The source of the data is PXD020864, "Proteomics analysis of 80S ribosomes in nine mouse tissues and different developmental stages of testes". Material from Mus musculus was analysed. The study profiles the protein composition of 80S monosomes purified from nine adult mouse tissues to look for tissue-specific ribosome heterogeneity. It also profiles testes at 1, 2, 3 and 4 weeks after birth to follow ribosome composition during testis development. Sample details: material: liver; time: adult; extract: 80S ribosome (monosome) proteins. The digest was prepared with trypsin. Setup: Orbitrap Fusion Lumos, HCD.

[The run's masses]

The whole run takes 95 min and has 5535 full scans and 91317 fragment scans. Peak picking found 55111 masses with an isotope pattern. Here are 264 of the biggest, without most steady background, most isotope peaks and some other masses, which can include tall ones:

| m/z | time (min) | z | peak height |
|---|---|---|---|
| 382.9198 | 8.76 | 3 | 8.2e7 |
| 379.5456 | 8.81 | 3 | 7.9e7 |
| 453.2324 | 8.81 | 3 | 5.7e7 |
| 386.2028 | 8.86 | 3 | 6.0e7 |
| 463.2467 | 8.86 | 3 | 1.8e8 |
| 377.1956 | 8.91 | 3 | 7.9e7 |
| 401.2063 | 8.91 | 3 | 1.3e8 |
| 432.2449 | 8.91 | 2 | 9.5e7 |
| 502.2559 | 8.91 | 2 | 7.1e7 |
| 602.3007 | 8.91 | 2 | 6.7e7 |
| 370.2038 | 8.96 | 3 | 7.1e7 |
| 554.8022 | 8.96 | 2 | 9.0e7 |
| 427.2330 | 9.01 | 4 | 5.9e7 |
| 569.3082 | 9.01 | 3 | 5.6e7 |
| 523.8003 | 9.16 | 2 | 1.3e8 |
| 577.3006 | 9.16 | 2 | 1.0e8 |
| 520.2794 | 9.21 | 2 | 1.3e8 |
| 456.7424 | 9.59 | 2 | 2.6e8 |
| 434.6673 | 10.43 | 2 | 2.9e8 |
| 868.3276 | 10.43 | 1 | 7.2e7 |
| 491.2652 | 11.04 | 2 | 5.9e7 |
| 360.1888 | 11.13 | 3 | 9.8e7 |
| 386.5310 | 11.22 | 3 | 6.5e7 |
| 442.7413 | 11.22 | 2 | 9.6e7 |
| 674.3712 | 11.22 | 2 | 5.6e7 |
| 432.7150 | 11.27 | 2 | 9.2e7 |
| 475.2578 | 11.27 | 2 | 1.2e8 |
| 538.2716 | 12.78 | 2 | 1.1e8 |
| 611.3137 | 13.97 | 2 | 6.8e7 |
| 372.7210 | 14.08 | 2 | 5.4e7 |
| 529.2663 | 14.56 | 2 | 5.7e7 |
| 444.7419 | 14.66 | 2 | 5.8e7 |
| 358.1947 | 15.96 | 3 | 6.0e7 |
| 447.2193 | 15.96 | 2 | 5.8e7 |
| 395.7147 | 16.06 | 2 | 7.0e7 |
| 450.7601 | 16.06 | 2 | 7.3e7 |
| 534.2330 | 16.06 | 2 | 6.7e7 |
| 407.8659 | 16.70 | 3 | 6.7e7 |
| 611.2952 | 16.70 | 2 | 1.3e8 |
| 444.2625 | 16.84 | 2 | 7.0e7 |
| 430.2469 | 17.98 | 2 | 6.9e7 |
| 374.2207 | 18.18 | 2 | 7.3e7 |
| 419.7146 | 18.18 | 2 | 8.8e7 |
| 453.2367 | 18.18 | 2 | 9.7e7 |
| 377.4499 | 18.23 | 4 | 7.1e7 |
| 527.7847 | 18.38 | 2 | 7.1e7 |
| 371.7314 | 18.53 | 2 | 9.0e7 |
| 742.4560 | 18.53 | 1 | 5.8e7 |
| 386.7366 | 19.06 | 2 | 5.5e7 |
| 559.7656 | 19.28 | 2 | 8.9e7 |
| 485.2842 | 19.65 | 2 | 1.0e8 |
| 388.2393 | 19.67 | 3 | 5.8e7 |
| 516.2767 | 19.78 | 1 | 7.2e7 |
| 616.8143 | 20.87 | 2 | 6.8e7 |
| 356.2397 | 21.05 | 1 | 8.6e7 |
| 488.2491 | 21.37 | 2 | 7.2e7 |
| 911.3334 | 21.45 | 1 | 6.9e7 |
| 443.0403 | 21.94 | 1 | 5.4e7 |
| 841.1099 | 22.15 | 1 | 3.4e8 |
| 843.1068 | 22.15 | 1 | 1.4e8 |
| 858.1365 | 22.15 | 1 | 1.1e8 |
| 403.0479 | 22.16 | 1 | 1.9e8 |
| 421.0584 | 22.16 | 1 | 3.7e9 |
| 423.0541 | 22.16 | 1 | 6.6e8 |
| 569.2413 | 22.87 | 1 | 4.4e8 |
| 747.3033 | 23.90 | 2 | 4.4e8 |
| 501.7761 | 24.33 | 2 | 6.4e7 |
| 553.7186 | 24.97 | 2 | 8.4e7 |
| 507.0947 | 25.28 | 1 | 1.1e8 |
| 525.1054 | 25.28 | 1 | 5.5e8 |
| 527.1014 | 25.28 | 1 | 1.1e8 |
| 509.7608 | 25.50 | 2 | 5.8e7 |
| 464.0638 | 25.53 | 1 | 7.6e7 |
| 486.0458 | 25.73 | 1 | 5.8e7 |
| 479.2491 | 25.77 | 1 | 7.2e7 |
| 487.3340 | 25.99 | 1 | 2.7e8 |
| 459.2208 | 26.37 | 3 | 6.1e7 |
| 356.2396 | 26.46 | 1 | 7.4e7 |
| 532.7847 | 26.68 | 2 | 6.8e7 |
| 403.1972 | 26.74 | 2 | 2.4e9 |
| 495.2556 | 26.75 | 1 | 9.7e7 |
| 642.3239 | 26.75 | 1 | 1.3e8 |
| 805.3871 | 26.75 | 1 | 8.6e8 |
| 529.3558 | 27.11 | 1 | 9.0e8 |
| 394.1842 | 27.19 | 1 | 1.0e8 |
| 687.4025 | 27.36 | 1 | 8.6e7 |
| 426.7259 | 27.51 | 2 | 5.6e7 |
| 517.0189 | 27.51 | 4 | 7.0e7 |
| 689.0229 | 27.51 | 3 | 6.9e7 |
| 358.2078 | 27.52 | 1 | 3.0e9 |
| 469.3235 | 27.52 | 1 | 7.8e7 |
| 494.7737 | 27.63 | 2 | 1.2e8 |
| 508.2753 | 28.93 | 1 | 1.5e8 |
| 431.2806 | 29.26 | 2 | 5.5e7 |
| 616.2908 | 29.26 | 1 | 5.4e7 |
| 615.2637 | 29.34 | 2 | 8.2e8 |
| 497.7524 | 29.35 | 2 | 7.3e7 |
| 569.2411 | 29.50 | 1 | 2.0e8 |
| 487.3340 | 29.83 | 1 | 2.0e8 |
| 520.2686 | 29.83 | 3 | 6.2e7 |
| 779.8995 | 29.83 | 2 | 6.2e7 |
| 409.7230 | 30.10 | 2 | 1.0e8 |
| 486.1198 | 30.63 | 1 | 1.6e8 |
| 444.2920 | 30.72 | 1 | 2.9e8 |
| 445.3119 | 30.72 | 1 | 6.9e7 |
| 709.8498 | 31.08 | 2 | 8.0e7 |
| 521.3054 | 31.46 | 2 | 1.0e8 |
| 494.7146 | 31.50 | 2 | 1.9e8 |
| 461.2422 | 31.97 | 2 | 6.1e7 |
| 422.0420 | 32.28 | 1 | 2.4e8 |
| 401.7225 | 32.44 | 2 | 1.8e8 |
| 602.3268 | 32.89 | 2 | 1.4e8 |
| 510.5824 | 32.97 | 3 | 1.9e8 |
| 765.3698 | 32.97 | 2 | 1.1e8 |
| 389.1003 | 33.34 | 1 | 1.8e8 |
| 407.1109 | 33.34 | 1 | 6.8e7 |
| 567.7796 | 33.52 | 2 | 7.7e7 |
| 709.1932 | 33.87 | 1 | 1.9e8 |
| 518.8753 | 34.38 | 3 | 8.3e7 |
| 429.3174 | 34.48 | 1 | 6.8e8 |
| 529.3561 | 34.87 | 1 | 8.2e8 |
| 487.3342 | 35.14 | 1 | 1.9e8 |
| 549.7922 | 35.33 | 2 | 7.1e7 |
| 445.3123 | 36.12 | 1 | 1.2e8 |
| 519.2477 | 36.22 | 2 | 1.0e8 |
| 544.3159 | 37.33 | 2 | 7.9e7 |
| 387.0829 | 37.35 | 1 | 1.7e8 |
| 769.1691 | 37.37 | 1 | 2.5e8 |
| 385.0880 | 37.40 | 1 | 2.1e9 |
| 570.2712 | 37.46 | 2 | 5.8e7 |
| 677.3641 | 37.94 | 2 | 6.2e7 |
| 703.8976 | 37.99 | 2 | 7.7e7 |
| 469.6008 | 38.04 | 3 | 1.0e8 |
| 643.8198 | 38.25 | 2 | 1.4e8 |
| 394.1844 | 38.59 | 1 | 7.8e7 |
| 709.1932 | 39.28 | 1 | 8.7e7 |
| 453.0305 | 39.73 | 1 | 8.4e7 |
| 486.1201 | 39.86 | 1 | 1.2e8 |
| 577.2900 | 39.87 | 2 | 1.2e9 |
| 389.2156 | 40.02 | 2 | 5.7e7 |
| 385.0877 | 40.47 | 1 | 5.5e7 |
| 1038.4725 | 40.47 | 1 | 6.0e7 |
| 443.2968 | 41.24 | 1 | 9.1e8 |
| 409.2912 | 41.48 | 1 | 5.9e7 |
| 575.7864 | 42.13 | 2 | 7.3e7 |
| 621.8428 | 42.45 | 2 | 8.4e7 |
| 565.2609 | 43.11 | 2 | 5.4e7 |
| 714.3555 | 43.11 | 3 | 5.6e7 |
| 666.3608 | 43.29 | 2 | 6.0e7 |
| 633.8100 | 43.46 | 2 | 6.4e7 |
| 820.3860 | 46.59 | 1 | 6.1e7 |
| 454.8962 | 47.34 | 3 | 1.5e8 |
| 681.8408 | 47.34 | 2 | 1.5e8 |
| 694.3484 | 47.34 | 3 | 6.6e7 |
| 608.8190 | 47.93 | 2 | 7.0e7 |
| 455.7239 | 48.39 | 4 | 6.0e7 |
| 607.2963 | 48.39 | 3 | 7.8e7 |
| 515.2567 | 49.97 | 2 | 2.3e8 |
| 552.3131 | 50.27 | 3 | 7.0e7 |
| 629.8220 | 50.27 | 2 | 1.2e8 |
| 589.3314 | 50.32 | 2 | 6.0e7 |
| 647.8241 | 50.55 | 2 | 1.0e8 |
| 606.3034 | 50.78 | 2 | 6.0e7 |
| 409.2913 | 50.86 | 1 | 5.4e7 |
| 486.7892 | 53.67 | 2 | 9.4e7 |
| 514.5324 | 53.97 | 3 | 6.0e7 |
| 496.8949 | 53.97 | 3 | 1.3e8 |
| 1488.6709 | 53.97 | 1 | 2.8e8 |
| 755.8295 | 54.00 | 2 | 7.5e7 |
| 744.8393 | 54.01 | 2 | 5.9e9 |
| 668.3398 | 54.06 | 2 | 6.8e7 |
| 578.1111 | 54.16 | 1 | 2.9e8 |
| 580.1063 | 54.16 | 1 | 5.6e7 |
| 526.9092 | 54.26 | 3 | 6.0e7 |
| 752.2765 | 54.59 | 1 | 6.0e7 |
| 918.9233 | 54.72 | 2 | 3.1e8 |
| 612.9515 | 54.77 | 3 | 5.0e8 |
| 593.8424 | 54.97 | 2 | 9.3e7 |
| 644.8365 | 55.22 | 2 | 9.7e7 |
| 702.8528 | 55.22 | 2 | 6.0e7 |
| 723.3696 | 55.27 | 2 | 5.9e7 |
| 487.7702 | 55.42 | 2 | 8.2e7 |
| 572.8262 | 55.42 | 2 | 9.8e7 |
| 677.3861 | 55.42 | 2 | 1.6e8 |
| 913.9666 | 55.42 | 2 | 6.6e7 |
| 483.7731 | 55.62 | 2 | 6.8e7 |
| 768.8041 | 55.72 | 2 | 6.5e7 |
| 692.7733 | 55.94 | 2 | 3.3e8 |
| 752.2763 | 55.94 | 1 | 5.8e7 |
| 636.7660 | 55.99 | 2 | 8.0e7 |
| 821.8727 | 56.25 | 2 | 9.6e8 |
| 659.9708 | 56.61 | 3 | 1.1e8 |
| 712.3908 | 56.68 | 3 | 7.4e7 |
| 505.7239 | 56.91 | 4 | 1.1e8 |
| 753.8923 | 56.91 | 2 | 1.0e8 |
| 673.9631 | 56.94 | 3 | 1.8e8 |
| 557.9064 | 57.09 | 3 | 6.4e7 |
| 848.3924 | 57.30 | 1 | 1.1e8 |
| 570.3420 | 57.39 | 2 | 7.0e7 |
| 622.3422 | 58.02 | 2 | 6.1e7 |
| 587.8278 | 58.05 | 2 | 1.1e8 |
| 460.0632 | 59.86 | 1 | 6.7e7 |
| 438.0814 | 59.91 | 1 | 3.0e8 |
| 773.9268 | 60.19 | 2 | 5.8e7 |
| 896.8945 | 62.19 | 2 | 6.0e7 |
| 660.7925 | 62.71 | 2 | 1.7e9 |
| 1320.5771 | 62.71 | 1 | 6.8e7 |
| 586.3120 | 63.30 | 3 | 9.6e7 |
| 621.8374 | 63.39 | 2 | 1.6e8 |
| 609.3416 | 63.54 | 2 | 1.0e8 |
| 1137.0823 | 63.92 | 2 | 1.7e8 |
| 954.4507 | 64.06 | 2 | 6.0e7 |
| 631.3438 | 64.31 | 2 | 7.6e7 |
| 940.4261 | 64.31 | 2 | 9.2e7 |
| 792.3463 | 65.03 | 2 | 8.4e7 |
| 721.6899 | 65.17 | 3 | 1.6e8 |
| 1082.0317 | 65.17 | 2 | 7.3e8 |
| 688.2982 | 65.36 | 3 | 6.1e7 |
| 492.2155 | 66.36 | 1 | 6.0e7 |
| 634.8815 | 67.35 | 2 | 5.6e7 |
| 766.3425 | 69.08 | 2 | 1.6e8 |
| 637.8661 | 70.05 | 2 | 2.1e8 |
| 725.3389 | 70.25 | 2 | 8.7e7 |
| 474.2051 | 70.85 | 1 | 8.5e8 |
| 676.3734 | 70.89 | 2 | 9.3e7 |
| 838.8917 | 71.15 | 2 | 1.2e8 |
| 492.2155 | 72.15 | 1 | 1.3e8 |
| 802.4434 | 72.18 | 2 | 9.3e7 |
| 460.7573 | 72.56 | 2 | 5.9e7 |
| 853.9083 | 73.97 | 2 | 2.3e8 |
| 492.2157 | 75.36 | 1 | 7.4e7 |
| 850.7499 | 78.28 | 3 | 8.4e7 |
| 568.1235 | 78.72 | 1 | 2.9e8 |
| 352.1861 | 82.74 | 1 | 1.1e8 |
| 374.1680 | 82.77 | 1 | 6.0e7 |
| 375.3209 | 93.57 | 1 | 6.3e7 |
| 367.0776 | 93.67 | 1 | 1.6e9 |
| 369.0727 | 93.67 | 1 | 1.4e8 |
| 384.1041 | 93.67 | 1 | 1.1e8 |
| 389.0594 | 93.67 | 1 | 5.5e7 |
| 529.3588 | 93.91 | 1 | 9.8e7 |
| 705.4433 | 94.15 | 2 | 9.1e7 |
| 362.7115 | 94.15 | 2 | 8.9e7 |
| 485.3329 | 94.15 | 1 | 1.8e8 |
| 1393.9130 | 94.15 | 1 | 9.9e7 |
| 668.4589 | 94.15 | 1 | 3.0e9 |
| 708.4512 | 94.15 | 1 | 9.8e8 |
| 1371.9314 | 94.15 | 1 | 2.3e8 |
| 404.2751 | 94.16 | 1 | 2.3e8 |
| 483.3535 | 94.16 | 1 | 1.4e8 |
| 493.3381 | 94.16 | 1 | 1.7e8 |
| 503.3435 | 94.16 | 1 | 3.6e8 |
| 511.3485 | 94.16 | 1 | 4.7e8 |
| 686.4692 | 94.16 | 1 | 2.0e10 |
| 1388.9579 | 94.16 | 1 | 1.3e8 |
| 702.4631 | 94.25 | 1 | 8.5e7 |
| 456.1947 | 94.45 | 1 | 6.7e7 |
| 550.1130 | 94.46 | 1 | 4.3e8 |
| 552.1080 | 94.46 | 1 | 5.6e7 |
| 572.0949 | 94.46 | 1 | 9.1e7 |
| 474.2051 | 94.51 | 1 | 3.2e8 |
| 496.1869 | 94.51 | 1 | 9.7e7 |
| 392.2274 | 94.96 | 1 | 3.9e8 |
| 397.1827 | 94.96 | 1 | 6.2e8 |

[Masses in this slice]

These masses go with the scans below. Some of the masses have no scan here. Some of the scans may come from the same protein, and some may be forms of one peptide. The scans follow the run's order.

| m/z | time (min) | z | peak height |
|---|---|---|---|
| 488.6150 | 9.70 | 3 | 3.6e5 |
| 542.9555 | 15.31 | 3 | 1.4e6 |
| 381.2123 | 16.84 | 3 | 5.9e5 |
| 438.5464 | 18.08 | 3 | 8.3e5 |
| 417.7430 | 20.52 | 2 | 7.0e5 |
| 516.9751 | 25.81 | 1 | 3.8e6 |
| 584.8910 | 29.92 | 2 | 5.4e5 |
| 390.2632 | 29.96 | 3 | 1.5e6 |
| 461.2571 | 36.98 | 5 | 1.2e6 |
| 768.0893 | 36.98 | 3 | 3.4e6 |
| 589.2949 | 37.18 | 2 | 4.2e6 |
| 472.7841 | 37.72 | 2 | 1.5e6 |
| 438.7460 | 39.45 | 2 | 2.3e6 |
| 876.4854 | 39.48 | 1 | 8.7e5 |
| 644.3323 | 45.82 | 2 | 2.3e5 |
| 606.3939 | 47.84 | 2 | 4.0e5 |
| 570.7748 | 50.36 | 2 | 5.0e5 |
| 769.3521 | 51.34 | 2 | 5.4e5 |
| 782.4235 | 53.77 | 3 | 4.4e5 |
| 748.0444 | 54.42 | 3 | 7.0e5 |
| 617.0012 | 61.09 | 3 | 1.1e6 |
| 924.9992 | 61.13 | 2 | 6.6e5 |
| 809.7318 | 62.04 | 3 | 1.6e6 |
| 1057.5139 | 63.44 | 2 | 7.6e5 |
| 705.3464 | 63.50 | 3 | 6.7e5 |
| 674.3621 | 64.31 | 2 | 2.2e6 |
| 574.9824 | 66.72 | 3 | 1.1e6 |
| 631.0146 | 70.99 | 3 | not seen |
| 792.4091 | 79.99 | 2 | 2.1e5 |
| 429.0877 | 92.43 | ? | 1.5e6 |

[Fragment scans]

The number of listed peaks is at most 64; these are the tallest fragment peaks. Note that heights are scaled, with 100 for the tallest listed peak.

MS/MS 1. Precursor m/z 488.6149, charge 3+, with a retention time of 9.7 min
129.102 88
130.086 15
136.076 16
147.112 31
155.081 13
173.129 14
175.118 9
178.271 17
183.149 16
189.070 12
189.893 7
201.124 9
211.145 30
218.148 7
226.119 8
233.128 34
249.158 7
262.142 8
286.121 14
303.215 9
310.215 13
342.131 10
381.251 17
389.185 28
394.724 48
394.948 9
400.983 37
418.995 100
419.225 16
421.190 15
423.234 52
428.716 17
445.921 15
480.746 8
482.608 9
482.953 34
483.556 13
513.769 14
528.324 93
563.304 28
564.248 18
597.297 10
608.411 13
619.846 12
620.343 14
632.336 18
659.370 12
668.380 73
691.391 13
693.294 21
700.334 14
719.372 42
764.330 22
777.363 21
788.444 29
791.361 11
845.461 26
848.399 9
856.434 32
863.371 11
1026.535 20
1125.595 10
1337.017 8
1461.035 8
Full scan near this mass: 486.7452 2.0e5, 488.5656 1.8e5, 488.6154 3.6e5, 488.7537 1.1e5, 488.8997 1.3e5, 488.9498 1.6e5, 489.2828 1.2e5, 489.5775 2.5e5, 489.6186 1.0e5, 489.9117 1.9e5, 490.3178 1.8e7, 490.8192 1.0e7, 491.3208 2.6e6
Ion assignments: 129.102: y(1)-H2O, 668.380: y(13)^2+, 719.372: y(7), 856.434: y(8), 147.112: y(1), 211.145: b(4)-NH3^2+, 563.304: y(11)^2+, 1026.535: y(10), 632.336: y(6), 428.716: y(8)^2+, 381.251: internal PLVA, 419.225: y(4), 445.921: y(13)^3+, 130.086: y(1)-NH3, 513.769: y(10)^2+, 620.343: y(12)^2+ isotope, 310.215: internal PLV, 608.411: b(6), 659.370: b(13)^2+, 619.846: y(12)^2+, 1125.595: y(11), 482.608: p-H2O^3+
Suggested sequence: KPLVAVHSNVSGQK
Confidence: near certain, 99%

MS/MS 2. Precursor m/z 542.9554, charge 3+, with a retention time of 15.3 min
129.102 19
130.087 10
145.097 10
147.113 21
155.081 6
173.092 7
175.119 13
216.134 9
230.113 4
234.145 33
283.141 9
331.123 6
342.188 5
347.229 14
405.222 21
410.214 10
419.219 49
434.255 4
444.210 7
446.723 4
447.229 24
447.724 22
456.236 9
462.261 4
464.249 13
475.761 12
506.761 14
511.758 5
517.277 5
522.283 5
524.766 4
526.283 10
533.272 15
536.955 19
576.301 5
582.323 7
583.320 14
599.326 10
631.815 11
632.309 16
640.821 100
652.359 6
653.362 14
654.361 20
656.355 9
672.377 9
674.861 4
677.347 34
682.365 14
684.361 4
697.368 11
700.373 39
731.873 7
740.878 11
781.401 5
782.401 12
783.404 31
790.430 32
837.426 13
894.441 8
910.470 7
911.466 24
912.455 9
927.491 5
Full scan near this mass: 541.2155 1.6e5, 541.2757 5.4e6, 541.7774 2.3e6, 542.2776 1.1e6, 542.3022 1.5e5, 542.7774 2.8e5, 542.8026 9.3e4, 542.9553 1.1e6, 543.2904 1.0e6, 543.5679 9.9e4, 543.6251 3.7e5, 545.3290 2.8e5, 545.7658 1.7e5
Ion assignments: 640.821: b(12)^2+, 419.219: b(8)^2+, 700.373: b(7), 677.347: y(6), 234.145: y(2), 790.430: y(7), 147.113: y(1), 129.102: y(1)-H2O, 536.955: p-H2O^3+, 632.309: b(12)-NH3^2+, 347.229: y(3), 682.365: b(7)-H2O, 464.249: y(8)^2+, 837.426: b(8), 475.761: b(9)^2+, 740.878: b(14)^2+, 697.368: b(13)^2+, 631.815: b(12)-H2O^2+, 130.087: y(1)-NH3, 599.326: b(6), 410.214: b(8)-H2O^2+, 526.283: b(10)^2+, 672.377: a(7), 216.134: y(2)-H2O, 910.470: y(8)-NH3, 444.210: internal LTND, 731.873: b(14)-H2O^2+, 331.123: internal TND, 342.188: b(3), 927.491: y(8), 576.301: y(5), 517.277: b(10)-H2O^2+
Suggested sequence: RGQVTGTHLTNDISK
Confidence: near certain, 99%

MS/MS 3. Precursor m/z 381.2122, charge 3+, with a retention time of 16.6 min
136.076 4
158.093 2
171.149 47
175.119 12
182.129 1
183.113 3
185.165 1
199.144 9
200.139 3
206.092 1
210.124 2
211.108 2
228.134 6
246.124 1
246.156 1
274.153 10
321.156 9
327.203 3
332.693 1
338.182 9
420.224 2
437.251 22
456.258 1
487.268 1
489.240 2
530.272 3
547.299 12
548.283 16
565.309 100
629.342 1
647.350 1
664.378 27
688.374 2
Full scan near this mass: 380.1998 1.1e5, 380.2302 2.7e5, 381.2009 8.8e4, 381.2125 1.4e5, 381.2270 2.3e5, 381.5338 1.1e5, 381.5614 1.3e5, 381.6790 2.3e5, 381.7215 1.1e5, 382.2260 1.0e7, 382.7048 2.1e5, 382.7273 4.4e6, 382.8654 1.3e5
Ion assignments: 548.283: b(4), 175.119: y(1), 136.076: Imm-Y, 530.272: b(4)-H2O, 158.093: y(1)-NH3, 210.124: b(3)^2+, 246.156: y(2)
Suggested sequence: YRVETVFAR at M+1
Confidence: long shot, 20%
Next best: RDVPPDTITK (long shot, 10%)
More than one peptide fits the precursor and some of the fragments.

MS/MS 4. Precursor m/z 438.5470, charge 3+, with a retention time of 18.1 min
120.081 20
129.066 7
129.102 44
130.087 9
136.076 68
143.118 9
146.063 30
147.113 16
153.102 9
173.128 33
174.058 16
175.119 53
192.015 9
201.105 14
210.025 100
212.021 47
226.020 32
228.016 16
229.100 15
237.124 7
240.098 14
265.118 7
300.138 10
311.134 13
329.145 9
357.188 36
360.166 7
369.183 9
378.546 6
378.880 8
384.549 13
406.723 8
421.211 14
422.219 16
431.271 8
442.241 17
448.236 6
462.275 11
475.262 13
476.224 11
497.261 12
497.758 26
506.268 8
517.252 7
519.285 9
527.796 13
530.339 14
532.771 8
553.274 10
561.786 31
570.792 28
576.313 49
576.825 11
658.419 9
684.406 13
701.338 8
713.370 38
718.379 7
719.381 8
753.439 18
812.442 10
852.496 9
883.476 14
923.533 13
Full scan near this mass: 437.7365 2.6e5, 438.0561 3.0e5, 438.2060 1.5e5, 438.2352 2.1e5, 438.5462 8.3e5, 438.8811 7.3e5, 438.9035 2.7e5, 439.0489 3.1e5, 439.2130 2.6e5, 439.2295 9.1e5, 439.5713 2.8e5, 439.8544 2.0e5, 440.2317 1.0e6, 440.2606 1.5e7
Ion assignments: 175.119: y(1), 576.313: y(5), 713.370: y(6), 357.188: y(6)^2+, 561.786: y(10)-H2O^2+, 146.063: a(1), 570.792: y(10)^2+, 497.758: y(9)-NH3^2+, 442.241: y(8)^2+, 174.058: b(1), 883.476: y(8), 311.134: internal EQA-H2O, 497.261: y(9)-H2O^2+, 812.442: y(7), 329.145: internal EQA, 519.285: y(4), 406.723: y(7)^2+, 506.268: y(9)^2+
Suggested sequence: [+42.0106]-MEQAVHGESKR
Confidence: near certain, 99%

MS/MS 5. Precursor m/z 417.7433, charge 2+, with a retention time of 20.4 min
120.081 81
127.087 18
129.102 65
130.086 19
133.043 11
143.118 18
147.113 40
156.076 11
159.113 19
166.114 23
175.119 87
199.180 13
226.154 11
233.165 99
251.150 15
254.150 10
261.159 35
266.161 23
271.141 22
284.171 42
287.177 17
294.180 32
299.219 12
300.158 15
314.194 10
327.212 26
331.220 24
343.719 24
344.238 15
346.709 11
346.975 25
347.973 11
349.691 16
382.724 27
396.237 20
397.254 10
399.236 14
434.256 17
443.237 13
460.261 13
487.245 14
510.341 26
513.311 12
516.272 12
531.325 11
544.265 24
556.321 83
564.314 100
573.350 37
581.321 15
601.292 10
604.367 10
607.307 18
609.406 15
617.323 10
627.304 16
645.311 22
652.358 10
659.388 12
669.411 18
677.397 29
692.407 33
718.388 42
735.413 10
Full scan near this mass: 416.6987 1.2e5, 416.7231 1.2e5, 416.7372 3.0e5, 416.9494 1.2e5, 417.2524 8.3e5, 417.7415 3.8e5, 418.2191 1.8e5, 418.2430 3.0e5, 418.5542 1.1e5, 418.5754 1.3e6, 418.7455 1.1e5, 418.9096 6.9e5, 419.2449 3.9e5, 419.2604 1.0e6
Ion assignments: 564.314: y(5), 120.081: Imm-F, 129.102: y(1)-H2O, 147.113: y(1), 692.407: y(6), 294.180: y(2), 271.141: internal GNV, 130.086: y(1)-NH3, 399.236: internal KGNV, 346.709: y(6)^2+, 254.150: y(4)^2+
Suggested sequence: [+43.0058]-VKGNVFK
Confidence: toss-up, 60%
Next best: VK[+43.0058]GNVFK (long shot, 25%)
Same sequence; the site is what is uncertain.

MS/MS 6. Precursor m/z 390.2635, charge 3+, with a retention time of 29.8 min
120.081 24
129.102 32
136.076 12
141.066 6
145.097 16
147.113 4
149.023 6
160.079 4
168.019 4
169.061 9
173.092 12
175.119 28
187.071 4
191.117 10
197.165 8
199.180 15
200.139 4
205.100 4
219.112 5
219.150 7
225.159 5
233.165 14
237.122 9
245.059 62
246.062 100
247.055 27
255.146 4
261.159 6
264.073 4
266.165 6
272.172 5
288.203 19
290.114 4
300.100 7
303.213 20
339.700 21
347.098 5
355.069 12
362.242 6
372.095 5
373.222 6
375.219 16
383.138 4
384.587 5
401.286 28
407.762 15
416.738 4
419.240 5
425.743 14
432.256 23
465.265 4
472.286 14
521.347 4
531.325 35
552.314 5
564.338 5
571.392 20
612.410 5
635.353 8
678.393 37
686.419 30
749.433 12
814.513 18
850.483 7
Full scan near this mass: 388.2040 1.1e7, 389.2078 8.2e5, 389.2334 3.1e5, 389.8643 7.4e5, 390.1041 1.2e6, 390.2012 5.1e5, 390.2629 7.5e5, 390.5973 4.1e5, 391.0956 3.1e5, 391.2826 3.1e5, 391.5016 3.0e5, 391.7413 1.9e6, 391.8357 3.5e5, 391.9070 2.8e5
Ion assignments: 686.419: y(6), 175.119: y(1), 401.286: y(3), 571.392: y(5), 288.203: y(2), 814.513: y(7), 407.762: y(7)^2+, 384.587: p-NH3^3+, 225.159: b(2)-NH3
Suggested sequence: KLIKDGLIIR
Confidence: near certain, 99%

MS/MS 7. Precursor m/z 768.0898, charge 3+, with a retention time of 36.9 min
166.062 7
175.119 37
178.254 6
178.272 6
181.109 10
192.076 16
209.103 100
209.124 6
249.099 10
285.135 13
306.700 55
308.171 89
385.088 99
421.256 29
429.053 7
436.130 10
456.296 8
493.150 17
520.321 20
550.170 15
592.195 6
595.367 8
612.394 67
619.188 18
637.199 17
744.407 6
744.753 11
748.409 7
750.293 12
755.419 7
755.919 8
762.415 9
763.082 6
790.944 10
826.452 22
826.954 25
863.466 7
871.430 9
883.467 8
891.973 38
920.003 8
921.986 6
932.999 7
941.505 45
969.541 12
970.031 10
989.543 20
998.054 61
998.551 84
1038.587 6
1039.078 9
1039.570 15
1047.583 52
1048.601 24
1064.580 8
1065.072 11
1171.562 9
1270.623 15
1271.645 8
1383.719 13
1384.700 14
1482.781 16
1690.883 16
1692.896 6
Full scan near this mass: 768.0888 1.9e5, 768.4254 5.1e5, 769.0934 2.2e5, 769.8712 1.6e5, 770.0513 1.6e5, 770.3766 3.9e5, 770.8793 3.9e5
Ion assignments: 209.103: b(2), 308.171: b(3), 998.551: y(18)^2+ isotope, 612.394: y(5), 998.054: y(18)^2+, 306.700: y(5)^2+, 1047.583: y(19)^2+, 941.505: y(17)^2+, 891.973: y(16)^2+, 175.119: y(1), 421.256: b(4), 826.954: y(15)^2+ isotope, 826.452: y(15)^2+, 520.321: b(5), 989.543: y(18)-NH3^2+, 1690.883: b(16), 1065.072: b(20)^2+ isotope, 181.109: a(2), 1039.078: y(19)-NH3^2+, 762.415: p-NH3^3+, 883.467: y(16)-NH3^2+, 755.919: y(13)^2+ isotope, 595.367: y(5)-NH3, 1064.580: b(20)^2+, 932.999: y(17)-NH3^2+, 755.419: y(13)^2+, 1038.587: y(19)-H2O^2+, 744.407: y(20)^3+
Suggested sequence: AHVIVMAATNRPNSIDPALRR
Confidence: very likely, 90%

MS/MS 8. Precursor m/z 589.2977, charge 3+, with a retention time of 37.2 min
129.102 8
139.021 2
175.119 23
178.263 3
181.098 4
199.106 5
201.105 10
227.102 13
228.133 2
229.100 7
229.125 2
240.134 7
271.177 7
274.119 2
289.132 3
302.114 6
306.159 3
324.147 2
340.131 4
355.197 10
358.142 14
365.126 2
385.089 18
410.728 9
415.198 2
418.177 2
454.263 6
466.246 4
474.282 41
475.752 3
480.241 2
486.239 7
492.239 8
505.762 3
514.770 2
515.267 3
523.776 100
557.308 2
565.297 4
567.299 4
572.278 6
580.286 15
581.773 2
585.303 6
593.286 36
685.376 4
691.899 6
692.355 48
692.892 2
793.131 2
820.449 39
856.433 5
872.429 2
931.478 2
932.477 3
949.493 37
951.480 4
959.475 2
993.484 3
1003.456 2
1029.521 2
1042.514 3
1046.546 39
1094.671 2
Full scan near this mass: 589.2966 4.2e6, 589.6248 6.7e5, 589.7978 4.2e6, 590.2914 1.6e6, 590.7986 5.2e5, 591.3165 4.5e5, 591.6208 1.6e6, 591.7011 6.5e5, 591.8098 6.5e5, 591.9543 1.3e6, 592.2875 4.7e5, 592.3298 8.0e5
Ion assignments: 523.776: y(8)^2+, 692.355: y(5), 820.449: y(6), 1046.546: y(8), 949.493: y(7), 593.286: y(4), 175.119: y(1), 227.102: internal PE, 355.197: internal PEK, 410.728: y(6)^2+, 492.239: y(3), 454.263: internal PEKV, 199.106: internal PE-CO, 466.246: y(7)-H2O^2+, 567.299: p-CH4SO^3+, 306.159: y(2), 515.267: y(8)-NH3^2+, 289.132: y(2)-NH3, 932.477: y(7)-H2O isotope, 514.770: y(8)-H2O^2+, 931.478: y(7)-H2O, 415.198: b(5), 1029.521: y(8)-NH3
Suggested sequence: GTANARM[+15.9949]PEKVTWMR at M+2
Confidence: near certain, 98%

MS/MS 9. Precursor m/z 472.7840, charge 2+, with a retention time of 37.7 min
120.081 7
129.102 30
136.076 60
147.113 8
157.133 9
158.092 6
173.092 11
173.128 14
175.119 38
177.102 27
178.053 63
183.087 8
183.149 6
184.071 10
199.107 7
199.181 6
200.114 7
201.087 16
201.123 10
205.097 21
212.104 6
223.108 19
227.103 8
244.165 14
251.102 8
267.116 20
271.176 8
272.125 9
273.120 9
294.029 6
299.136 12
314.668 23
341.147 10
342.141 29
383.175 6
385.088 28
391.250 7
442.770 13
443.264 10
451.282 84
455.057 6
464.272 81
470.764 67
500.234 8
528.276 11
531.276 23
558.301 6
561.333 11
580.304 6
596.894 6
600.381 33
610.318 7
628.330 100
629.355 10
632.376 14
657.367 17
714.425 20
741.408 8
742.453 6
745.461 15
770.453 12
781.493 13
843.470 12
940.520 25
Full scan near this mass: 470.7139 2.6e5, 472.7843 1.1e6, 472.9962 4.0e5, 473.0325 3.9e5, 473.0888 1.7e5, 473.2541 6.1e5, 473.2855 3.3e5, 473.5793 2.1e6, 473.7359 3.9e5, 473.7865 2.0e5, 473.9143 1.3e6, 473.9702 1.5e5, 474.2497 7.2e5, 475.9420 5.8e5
Ion assignments: 464.272: p-NH3^2+, 175.119: y(1), 657.367: b(6), 745.461: y(7), 632.376: y(6), 770.453: b(7), 561.333: y(5), 271.176: y(2)-NH3, 200.114: b(1), 158.092: y(1)-NH3, 558.301: b(5), 742.453: a(7)
Suggested sequence: [+43.0058]-RLASSVLR
Confidence: likely, 70%

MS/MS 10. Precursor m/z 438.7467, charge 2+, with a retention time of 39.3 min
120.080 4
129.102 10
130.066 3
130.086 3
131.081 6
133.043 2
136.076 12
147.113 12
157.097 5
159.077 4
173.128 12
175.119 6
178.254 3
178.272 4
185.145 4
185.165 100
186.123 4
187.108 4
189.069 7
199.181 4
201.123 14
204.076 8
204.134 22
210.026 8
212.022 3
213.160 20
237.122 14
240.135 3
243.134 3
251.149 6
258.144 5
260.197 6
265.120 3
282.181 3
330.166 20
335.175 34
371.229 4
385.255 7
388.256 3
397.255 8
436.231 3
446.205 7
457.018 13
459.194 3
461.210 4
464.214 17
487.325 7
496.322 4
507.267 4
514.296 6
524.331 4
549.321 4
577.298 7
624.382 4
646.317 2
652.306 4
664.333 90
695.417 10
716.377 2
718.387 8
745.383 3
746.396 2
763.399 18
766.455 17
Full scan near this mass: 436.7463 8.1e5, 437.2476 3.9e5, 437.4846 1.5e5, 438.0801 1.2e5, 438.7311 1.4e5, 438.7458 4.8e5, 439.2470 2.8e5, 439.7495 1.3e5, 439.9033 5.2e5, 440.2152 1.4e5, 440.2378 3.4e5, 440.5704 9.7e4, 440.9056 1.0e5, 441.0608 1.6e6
Ion assignments: 185.165: a(2), 664.333: y(6), 335.175: y(3), 204.134: y(2), 213.160: b(2), 330.166: internal SLE, 763.399: y(7), 464.214: y(4), 201.123: internal SL, 173.128: internal SL-CO, 147.113: y(1), 129.102: y(1)-H2O, 577.298: y(5), 446.205: y(4)-H2O, 189.069: internal MG, 187.108: y(2)-NH3, 186.123: y(2)-H2O, 130.086: y(1)-NH3, 243.134: internal LE, 282.181: b(3)-H2O, 745.383: y(7)-H2O, 646.317: y(6)-H2O
Suggested sequence: LVSLEMGK
Confidence: near certain, 99%

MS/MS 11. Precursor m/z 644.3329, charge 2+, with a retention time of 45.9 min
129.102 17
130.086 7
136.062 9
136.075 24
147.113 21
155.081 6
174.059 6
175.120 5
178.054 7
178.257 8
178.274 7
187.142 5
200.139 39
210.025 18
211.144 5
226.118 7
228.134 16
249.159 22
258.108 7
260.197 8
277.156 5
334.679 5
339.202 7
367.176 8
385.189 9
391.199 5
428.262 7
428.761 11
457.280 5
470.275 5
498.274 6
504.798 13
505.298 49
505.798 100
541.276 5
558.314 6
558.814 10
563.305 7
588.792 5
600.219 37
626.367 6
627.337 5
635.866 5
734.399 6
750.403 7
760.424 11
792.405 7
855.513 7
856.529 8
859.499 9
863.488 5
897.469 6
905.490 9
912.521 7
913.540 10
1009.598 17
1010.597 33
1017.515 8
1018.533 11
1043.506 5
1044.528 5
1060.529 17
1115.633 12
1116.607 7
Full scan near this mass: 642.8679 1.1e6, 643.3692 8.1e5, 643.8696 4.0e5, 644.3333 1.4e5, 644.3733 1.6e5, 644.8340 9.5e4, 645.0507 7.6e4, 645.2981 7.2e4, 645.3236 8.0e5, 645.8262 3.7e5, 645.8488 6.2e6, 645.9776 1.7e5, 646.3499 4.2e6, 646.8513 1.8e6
Ion assignments: 200.139: a(2), 136.075: Imm-Y, 147.113: y(1), 1060.529: y(8), 129.102: y(1)-H2O, 228.134: b(2), 563.305: y(5), 130.086: y(1)-NH3, 897.469: y(7), 734.399: y(6), 1043.506: y(8)-NH3, 391.199: b(3)
Suggested sequence: NIYYK[+43.0058]SDLTK
Confidence: likely, 75%

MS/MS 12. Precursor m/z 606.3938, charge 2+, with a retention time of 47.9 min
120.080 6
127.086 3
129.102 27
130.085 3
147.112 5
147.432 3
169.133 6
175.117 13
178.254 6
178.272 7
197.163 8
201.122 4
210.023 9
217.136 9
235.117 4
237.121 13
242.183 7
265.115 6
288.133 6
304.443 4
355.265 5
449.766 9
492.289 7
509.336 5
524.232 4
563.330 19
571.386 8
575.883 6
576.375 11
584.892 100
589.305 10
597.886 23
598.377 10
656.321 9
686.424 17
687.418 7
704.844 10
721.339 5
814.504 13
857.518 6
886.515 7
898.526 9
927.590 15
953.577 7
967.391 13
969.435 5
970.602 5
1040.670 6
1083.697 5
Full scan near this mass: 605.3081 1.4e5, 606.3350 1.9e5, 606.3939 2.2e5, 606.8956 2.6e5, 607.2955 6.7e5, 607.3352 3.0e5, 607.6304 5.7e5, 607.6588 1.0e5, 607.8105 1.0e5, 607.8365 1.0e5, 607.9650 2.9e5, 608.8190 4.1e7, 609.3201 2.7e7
Compared with scan 6, the neutral mass is about 43.00 Da heavier. Recurring here: that scan's y(1), y(5) and y(6). Moved by the same mass: that scan's y(7) to 857.518.
Ion assignments: 597.886: p-NH3^2+, 686.424: y(6), 175.117: y(1), 571.386: y(5), 953.577: y(8)-NH3, 242.183: b(2), 857.518: y(7), 1083.697: y(9), 355.265: b(3), 970.602: y(8), 509.336: b(4)-NH3
Suggested sequence: KLIK[+43.0058]DGLIIR
Confidence: very likely, 90%

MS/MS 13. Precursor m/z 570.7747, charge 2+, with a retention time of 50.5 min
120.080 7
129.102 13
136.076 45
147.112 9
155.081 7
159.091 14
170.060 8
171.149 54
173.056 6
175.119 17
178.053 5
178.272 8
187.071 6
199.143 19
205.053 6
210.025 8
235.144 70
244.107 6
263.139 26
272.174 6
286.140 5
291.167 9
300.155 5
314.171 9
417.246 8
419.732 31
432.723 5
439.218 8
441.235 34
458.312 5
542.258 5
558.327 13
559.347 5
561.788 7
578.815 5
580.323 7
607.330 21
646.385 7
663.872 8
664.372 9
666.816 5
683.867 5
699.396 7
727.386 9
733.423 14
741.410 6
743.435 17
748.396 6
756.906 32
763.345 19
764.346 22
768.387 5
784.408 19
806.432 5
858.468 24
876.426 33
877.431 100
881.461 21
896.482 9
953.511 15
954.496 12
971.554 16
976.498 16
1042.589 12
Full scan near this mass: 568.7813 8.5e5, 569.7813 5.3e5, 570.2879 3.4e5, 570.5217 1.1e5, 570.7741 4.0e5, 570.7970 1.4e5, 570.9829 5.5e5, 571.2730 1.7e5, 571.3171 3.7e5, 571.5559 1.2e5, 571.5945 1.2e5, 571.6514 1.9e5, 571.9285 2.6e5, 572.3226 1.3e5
Ion assignments: 441.235: y(7)^2+, 881.461: y(7), 784.408: y(6), 175.119: y(1), 727.386: y(5), 120.080: Imm-F, 580.323: y(4), 173.056: b(2), 432.723: y(7)-NH3^2+
Suggested sequence: DGSPGFSK[+43.0058]FR
Confidence: toss-up, 40%

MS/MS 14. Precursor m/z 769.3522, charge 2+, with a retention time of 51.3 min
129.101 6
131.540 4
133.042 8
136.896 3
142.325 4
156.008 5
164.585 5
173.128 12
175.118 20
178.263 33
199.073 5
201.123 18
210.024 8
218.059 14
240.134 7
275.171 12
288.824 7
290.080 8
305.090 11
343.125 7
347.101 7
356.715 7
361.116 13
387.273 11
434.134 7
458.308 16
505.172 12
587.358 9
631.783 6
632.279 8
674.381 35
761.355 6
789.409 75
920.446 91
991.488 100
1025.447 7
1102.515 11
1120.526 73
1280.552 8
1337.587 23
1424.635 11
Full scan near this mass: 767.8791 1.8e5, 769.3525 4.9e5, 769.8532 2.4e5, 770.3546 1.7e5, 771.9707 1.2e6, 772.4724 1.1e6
Ion assignments: 991.488: y(9), 920.446: y(8), 789.409: y(7), 1120.526: y(10), 674.381: y(6), 1337.587: y(12), 175.118: y(1), 201.123: b(2), 458.308: y(4), 218.059: internal GC[+57.0215], 361.116: internal C[+57.0215]EA, 173.128: a(2), 1424.635: y(13), 387.273: y(3), 305.090: internal SGC[+57.0215], 1102.515: y(10)-H2O, 587.358: y(5), 1280.552: y(11), 290.080: internal C[+57.0215]E, 133.042: Imm-C(cam), 632.279: y(11)-NH3^2+, 434.134: internal SGC[+57.0215]E, 347.101: internal GC[+57.0215]E, 240.134: b(3)-H2O, 631.783: y(11)-H2O^2+
Suggested sequence: LSGC[+57.0215]EAMDSEALVR
Confidence: near certain, 99%

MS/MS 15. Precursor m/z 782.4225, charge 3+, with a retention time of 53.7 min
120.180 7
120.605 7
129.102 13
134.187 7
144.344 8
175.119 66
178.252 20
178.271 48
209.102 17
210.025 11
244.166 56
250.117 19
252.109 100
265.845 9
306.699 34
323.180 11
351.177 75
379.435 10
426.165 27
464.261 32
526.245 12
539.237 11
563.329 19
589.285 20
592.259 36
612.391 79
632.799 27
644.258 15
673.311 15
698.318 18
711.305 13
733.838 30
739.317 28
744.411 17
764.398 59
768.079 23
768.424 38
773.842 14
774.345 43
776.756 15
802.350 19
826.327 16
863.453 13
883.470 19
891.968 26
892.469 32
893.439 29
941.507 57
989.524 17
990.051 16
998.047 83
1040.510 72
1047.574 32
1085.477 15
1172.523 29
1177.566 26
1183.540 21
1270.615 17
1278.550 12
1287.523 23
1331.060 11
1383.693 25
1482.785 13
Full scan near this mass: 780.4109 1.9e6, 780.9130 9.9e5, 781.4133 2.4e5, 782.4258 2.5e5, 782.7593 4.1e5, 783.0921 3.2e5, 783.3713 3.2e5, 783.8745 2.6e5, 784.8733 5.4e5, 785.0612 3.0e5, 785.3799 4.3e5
Ion assignments: 252.109: b(2), 998.047: y(18)^2+, 612.391: y(5), 351.177: b(3), 175.119: y(1), 941.507: y(17)^2+, 306.699: y(5)^2+, 1047.574: y(19)^2+, 464.261: b(4), 892.469: y(16)^2+ isotope, 891.968: y(16)^2+, 563.329: b(5), 744.411: y(20)^3+, 989.524: y(18)-NH3^2+, 776.756: p-NH3^3+, 323.180: a(3)
Suggested sequence: [+43.0058]-AHVIVMAATNRPNSIDPALRR
Confidence: long shot, 35%

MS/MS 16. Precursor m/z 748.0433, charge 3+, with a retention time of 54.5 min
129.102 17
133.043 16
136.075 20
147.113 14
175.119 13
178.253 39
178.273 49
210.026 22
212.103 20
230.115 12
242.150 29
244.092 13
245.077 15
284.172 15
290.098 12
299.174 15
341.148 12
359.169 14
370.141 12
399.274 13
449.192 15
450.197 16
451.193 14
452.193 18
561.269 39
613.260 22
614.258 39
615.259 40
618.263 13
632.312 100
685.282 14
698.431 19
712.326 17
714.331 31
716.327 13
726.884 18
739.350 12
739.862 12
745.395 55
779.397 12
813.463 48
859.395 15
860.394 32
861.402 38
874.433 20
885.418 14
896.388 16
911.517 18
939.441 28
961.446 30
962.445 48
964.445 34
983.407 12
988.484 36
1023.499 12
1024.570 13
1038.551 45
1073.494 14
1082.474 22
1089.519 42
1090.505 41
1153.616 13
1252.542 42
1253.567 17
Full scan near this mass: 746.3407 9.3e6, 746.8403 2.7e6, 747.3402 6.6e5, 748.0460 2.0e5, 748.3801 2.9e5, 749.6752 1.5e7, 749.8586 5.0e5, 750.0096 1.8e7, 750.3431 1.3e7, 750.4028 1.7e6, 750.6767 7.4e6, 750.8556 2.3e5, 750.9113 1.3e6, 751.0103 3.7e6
Ion assignments: 632.312: y(6), 745.395: y(7), 813.463: b(6), 1089.519: y(10), 561.269: y(5), 988.484: y(9), 874.433: y(8), 698.431: b(5), 299.174: internal IAN, 284.172: b(4)-H2O^2+, 359.169: y(3)-NH3, 685.282: internal PNETNE, 175.119: y(1), 1024.570: b(8), 399.274: b(3), 1153.616: b(9), 341.148: internal PNE
Suggested sequence: KK[+43.0058]VWLDPNETNEIANANSR
Confidence: likely, 75%
Next best: K[+43.0058]KVWLDPNETNEIANANSR (long shot, 10%)
Same sequence; the site is what is uncertain.

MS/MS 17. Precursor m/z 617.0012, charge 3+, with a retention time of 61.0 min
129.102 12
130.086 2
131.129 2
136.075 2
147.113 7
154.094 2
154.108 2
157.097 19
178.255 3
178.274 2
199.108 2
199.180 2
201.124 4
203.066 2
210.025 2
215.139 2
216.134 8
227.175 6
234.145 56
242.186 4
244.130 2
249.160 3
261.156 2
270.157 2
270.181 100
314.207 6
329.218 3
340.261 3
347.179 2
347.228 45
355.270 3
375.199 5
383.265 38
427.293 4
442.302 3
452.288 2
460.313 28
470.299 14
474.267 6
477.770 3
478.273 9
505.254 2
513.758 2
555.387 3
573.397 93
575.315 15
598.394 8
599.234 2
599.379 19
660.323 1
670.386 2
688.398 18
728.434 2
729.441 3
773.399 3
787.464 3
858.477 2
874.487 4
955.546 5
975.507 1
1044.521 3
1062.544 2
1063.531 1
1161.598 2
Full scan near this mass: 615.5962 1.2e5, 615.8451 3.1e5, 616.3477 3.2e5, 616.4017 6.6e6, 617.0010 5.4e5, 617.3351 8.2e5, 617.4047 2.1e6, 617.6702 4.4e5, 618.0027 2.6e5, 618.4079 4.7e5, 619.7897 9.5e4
Ion assignments: 688.398: y(6), 575.315: y(5), 129.102: y(1)-H2O, 147.113: y(1), 474.267: y(4), 375.199: y(3), 874.487: y(8), 787.464: y(7), 773.399: b(7), 1044.521: b(10)-H2O, 261.156: y(2), 203.066: b(2), 130.086: y(1)-NH3, 1062.544: b(10), 670.386: y(6)-H2O, 1161.598: b(11), 244.130: y(2)-NH3, 660.323: b(6), 975.507: b(9)
Suggested sequence: SDLTKDITTSVLTVNNK
Confidence: very likely, 90%

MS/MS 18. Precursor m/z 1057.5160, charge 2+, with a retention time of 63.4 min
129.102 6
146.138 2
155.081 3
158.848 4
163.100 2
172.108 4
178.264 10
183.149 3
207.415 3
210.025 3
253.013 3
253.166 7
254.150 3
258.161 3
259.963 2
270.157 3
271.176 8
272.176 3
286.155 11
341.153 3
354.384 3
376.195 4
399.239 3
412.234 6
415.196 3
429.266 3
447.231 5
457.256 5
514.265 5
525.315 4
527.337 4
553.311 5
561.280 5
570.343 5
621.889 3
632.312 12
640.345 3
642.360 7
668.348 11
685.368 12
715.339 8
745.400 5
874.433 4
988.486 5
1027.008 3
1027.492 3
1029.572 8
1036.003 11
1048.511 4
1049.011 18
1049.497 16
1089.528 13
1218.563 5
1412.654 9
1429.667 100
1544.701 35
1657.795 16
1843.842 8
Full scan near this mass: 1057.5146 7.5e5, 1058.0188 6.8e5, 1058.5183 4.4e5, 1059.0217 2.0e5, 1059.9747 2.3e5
Ion assignments: 1429.667: y(13), 1544.701: y(14), 1049.011: p-NH3^2+, 1657.795: y(15), 1089.528: y(10), 632.312: y(6), 685.368: b(5), 668.348: b(5)-NH3, 286.155: internal VW, 1412.654: y(13)-NH3, 1843.842: y(16), 271.176: b(2), 715.339: y(13)^2+, 253.166: b(2)-H2O, 988.486: y(9), 561.280: y(5), 447.231: y(4), 457.256: b(3), 1218.563: y(11), 570.343: b(4), 553.311: b(4)-NH3, 745.400: y(7), 514.265: internal VWLD, 376.195: y(3), 874.433: y(8), 1048.511: p-H2O^2+, 172.108: b(1), 399.239: internal VWL, 258.161: internal VW-CO, 415.196: internal WLD, 429.266: a(3), 254.150: b(2)-NH3
Suggested sequence: [+43.0058]-KVWLDPNETNEIANANSR
Confidence: very likely, 90%

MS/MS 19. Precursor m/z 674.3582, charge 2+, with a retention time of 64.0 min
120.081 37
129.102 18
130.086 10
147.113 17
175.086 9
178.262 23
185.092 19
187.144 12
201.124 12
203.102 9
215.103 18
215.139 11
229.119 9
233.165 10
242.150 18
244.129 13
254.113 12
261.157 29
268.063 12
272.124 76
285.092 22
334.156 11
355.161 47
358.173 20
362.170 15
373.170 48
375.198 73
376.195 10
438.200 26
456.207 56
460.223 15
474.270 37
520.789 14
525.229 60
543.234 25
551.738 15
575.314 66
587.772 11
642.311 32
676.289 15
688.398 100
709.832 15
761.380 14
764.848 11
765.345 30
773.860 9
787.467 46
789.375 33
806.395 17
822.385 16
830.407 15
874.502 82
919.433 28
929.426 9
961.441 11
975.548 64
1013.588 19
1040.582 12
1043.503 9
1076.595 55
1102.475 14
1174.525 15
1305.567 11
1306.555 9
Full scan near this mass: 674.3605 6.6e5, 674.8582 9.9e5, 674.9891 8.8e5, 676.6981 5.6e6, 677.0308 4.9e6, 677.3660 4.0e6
Against scan 17, the neutral mass is about 501.28 Da lighter. Recurring here: that scan's y(1), y(2), y(3), y(4), y(5), y(6), y(7) and y(8). Moved by the same mass: scan 17's b(7) to 272.124 (b(2) here).
Ion assignments: 688.398: y(6), 874.502: y(8), 272.124: b(2), 375.198: y(3), 575.314: y(5), 975.548: y(9), 456.207: b(4)-H2O, 1076.595: y(10), 373.170: b(3), 355.161: b(3)-H2O, 787.467: y(7), 474.270: y(4), 642.311: b(6)-H2O, 261.157: y(2), 358.173: y(3)-NH3, 185.092: internal TT-H2O, 129.102: y(1)-H2O, 147.113: y(1), 244.129: a(2), 187.144: internal IT-CO, 201.124: internal TV, 254.113: b(2)-H2O, 215.139: internal IT, 130.086: y(1)-NH3, 203.102: internal TT
Suggested sequence: [+43.0058]-DITTSVLTVNNK
Confidence: very likely, 85%

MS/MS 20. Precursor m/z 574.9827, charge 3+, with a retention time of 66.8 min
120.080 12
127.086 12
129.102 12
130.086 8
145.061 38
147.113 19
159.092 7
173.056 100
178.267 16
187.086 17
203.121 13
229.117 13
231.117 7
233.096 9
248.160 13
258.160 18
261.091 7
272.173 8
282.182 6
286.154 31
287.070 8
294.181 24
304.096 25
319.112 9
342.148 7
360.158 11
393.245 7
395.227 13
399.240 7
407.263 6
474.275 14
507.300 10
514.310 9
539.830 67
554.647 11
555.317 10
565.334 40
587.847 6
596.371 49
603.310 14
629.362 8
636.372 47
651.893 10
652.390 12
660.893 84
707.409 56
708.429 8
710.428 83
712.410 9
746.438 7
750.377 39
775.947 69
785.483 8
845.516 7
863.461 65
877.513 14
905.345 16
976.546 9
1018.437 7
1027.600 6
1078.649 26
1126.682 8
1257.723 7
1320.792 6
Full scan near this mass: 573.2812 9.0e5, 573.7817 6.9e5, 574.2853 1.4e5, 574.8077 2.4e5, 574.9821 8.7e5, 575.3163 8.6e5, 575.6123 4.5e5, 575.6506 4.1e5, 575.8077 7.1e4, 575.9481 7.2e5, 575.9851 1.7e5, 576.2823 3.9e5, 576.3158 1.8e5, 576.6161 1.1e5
Ion assignments: 173.056: b(1), 660.893: y(11)^2+, 710.428: y(12)^2+, 775.947: y(13)^2+, 539.830: y(9)^2+, 596.371: y(10)^2+, 145.061: a(1), 1078.649: y(9), 304.096: b(2), 294.181: y(2), 147.113: y(1), 203.121: internal MV-CO, 229.117: internal VE, 120.080: Imm-F, 652.390: y(11)-H2O^2+ isotope, 129.102: y(1)-H2O, 360.158: internal MVE, 651.893: y(11)-H2O^2+, 712.410: y(6), 130.086: y(1)-NH3, 231.117: internal MV, 342.148: internal MVE-H2O, 407.263: y(3), 282.182: internal PAL
Suggested sequence: [+43.0058]-EMVELPLRHPALFK
Confidence: very likely, 90%

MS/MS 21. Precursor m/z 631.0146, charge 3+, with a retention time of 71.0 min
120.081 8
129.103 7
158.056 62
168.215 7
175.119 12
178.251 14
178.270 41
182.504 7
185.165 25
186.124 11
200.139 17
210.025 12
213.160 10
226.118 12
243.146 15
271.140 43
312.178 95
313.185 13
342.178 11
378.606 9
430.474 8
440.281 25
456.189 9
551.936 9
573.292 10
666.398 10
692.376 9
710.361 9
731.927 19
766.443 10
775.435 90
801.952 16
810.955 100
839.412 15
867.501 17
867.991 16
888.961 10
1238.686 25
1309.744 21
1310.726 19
Ion assignments: 810.955: y(15)^2+, 312.178: y(2), 775.435: y(14)^2+, 158.056: b(1), 271.140: b(2), 185.165: internal LV-CO, 731.927: y(13)^2+, 867.501: y(16)^2+, 801.952: y(15)-H2O^2+, 243.146: a(2), 175.119: y(1), 342.178: b(3), 213.160: internal LV, 666.398: y(12)^2+
Suggested sequence: [+43.0058]-NIASMVRPGGLLVIDHR
Confidence: long shot, 35%

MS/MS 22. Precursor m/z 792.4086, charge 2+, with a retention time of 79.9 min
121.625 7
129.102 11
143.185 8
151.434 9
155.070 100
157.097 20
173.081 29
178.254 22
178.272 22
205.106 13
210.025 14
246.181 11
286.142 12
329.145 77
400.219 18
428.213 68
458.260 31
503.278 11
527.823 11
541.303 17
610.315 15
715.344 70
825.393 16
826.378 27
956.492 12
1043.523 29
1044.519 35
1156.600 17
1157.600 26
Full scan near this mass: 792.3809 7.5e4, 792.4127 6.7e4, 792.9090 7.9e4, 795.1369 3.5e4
Ion assignments: 329.145: b(3), 715.344: y(6), 428.213: b(4), 1044.519: y(9) isotope, 458.260: y(4), 1043.523: y(9), 826.378: y(7)-NH3, 157.097: b(1), 400.219: a(4), 1156.600: y(10), 541.303: b(5), 825.393: y(7)-H2O, 610.315: b(6)-H2O, 956.492: y(8), 129.102: a(1), 246.181: y(2)
Suggested sequence: [+43.0058]-LGDVISIQPC[+57.0215]PDVK
Confidence: very likely, 90%

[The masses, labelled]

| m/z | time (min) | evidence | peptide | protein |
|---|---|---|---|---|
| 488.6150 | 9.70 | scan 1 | KPLVAVHSNVSGQK | Mcat |
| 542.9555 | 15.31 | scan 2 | RGQVTGTHLTNDISK | Nsdhl |
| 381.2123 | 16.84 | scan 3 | YRVETVFAR at M+1 (only a guess) | - |
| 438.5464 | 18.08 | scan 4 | [+42.0106]-MEQAVHGESKR | Nsdhl |
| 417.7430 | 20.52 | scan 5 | [+43.0058]-VKGNVFK (site uncertain) | Rpl19 |
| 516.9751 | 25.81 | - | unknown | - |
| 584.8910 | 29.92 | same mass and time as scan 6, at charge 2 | KLIKDGLIIR | Rpl19 |
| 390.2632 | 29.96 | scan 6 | KLIKDGLIIR | Rpl19 |
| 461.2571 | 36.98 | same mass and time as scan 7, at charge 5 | AHVIVMAATNRPNSIDPALRR | Vcp |
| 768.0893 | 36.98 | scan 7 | AHVIVMAATNRPNSIDPALRR | Vcp |
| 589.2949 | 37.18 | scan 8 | GTANARM[+15.9949]PEKVTWMR at M+2 | Rpl19 |
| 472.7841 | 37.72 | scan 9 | [+43.0058]-RLASSVLR (uncertain) | Rpl19, if the peptide is right |
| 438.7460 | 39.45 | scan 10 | LVSLEMGK | Aldh7a1 |
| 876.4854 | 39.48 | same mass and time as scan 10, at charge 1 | LVSLEMGK | Aldh7a1 |
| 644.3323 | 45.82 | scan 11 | NIYYK[+43.0058]SDLTK (uncertain) | Gnmt, if the peptide is right |
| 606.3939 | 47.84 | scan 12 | KLIK[+43.0058]DGLIIR | Rpl19 |
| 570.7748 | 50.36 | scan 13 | DGSPGFSK[+43.0058]FR (only a guess) | Gnmt, if the peptide is right |
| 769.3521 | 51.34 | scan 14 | LSGC[+57.0215]EAMDSEALVR | Ces2g |
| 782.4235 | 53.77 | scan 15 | [+43.0058]-AHVIVMAATNRPNSIDPALRR (only a guess) | Vcp, if the peptide is right |
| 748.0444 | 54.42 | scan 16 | KK[+43.0058]VWLDPNETNEIANANSR (site uncertain) | Rpl19 |
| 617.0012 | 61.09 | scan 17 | SDLTKDITTSVLTVNNK | Gnmt |
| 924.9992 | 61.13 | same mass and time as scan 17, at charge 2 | SDLTKDITTSVLTVNNK | Gnmt |
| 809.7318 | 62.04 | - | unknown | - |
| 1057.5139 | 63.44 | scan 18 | [+43.0058]-KVWLDPNETNEIANANSR | Rpl19 |
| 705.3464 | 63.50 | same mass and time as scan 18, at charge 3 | [+43.0058]-KVWLDPNETNEIANANSR | Rpl19 |
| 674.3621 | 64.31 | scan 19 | [+43.0058]-DITTSVLTVNNK | Gnmt |
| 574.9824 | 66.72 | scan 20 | [+43.0058]-EMVELPLRHPALFK | Vcp |
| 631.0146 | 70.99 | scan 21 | [+43.0058]-NIASMVRPGGLLVIDHR (only a guess) | Gnmt, if the peptide is right |
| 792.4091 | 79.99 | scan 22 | [+43.0058]-LGDVISIQPC[+57.0215]PDVK | Vcp |
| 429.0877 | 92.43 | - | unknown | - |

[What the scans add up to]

- Scans 2 and 4: 2 peptides of Sterol-4-alpha-carboxylate 3-dehydrogenase, decarboxylating (Nsdhl, Q9R1J0). These scans cover residues 1-25 of its 362 residues.
- Scans 5, 6, 8, 12, 16 and 18: 5 peptides of Large ribosomal subunit protein eL19 (Rpl19, P84099). These scans cover residues 20-38, 43-52, 83-97 and 127-133 of its 196 residues. Scan 9 may belong here too.
- Scans 7, 20 and 22: 3 peptides of Transitional endoplasmic reticulum ATPase (Vcp, Q01853). These scans cover residues 96-109, 218-231 and 339-359 of its 806 residues. Scan 15 may belong here too.
- Scans 17 and 19: 2 peptides of Glycine N-methyltransferase (Gnmt, Q9QXF8). These scans cover residues 197-213 of its 293 residues. Scans 11, 13 and 21 may belong here too.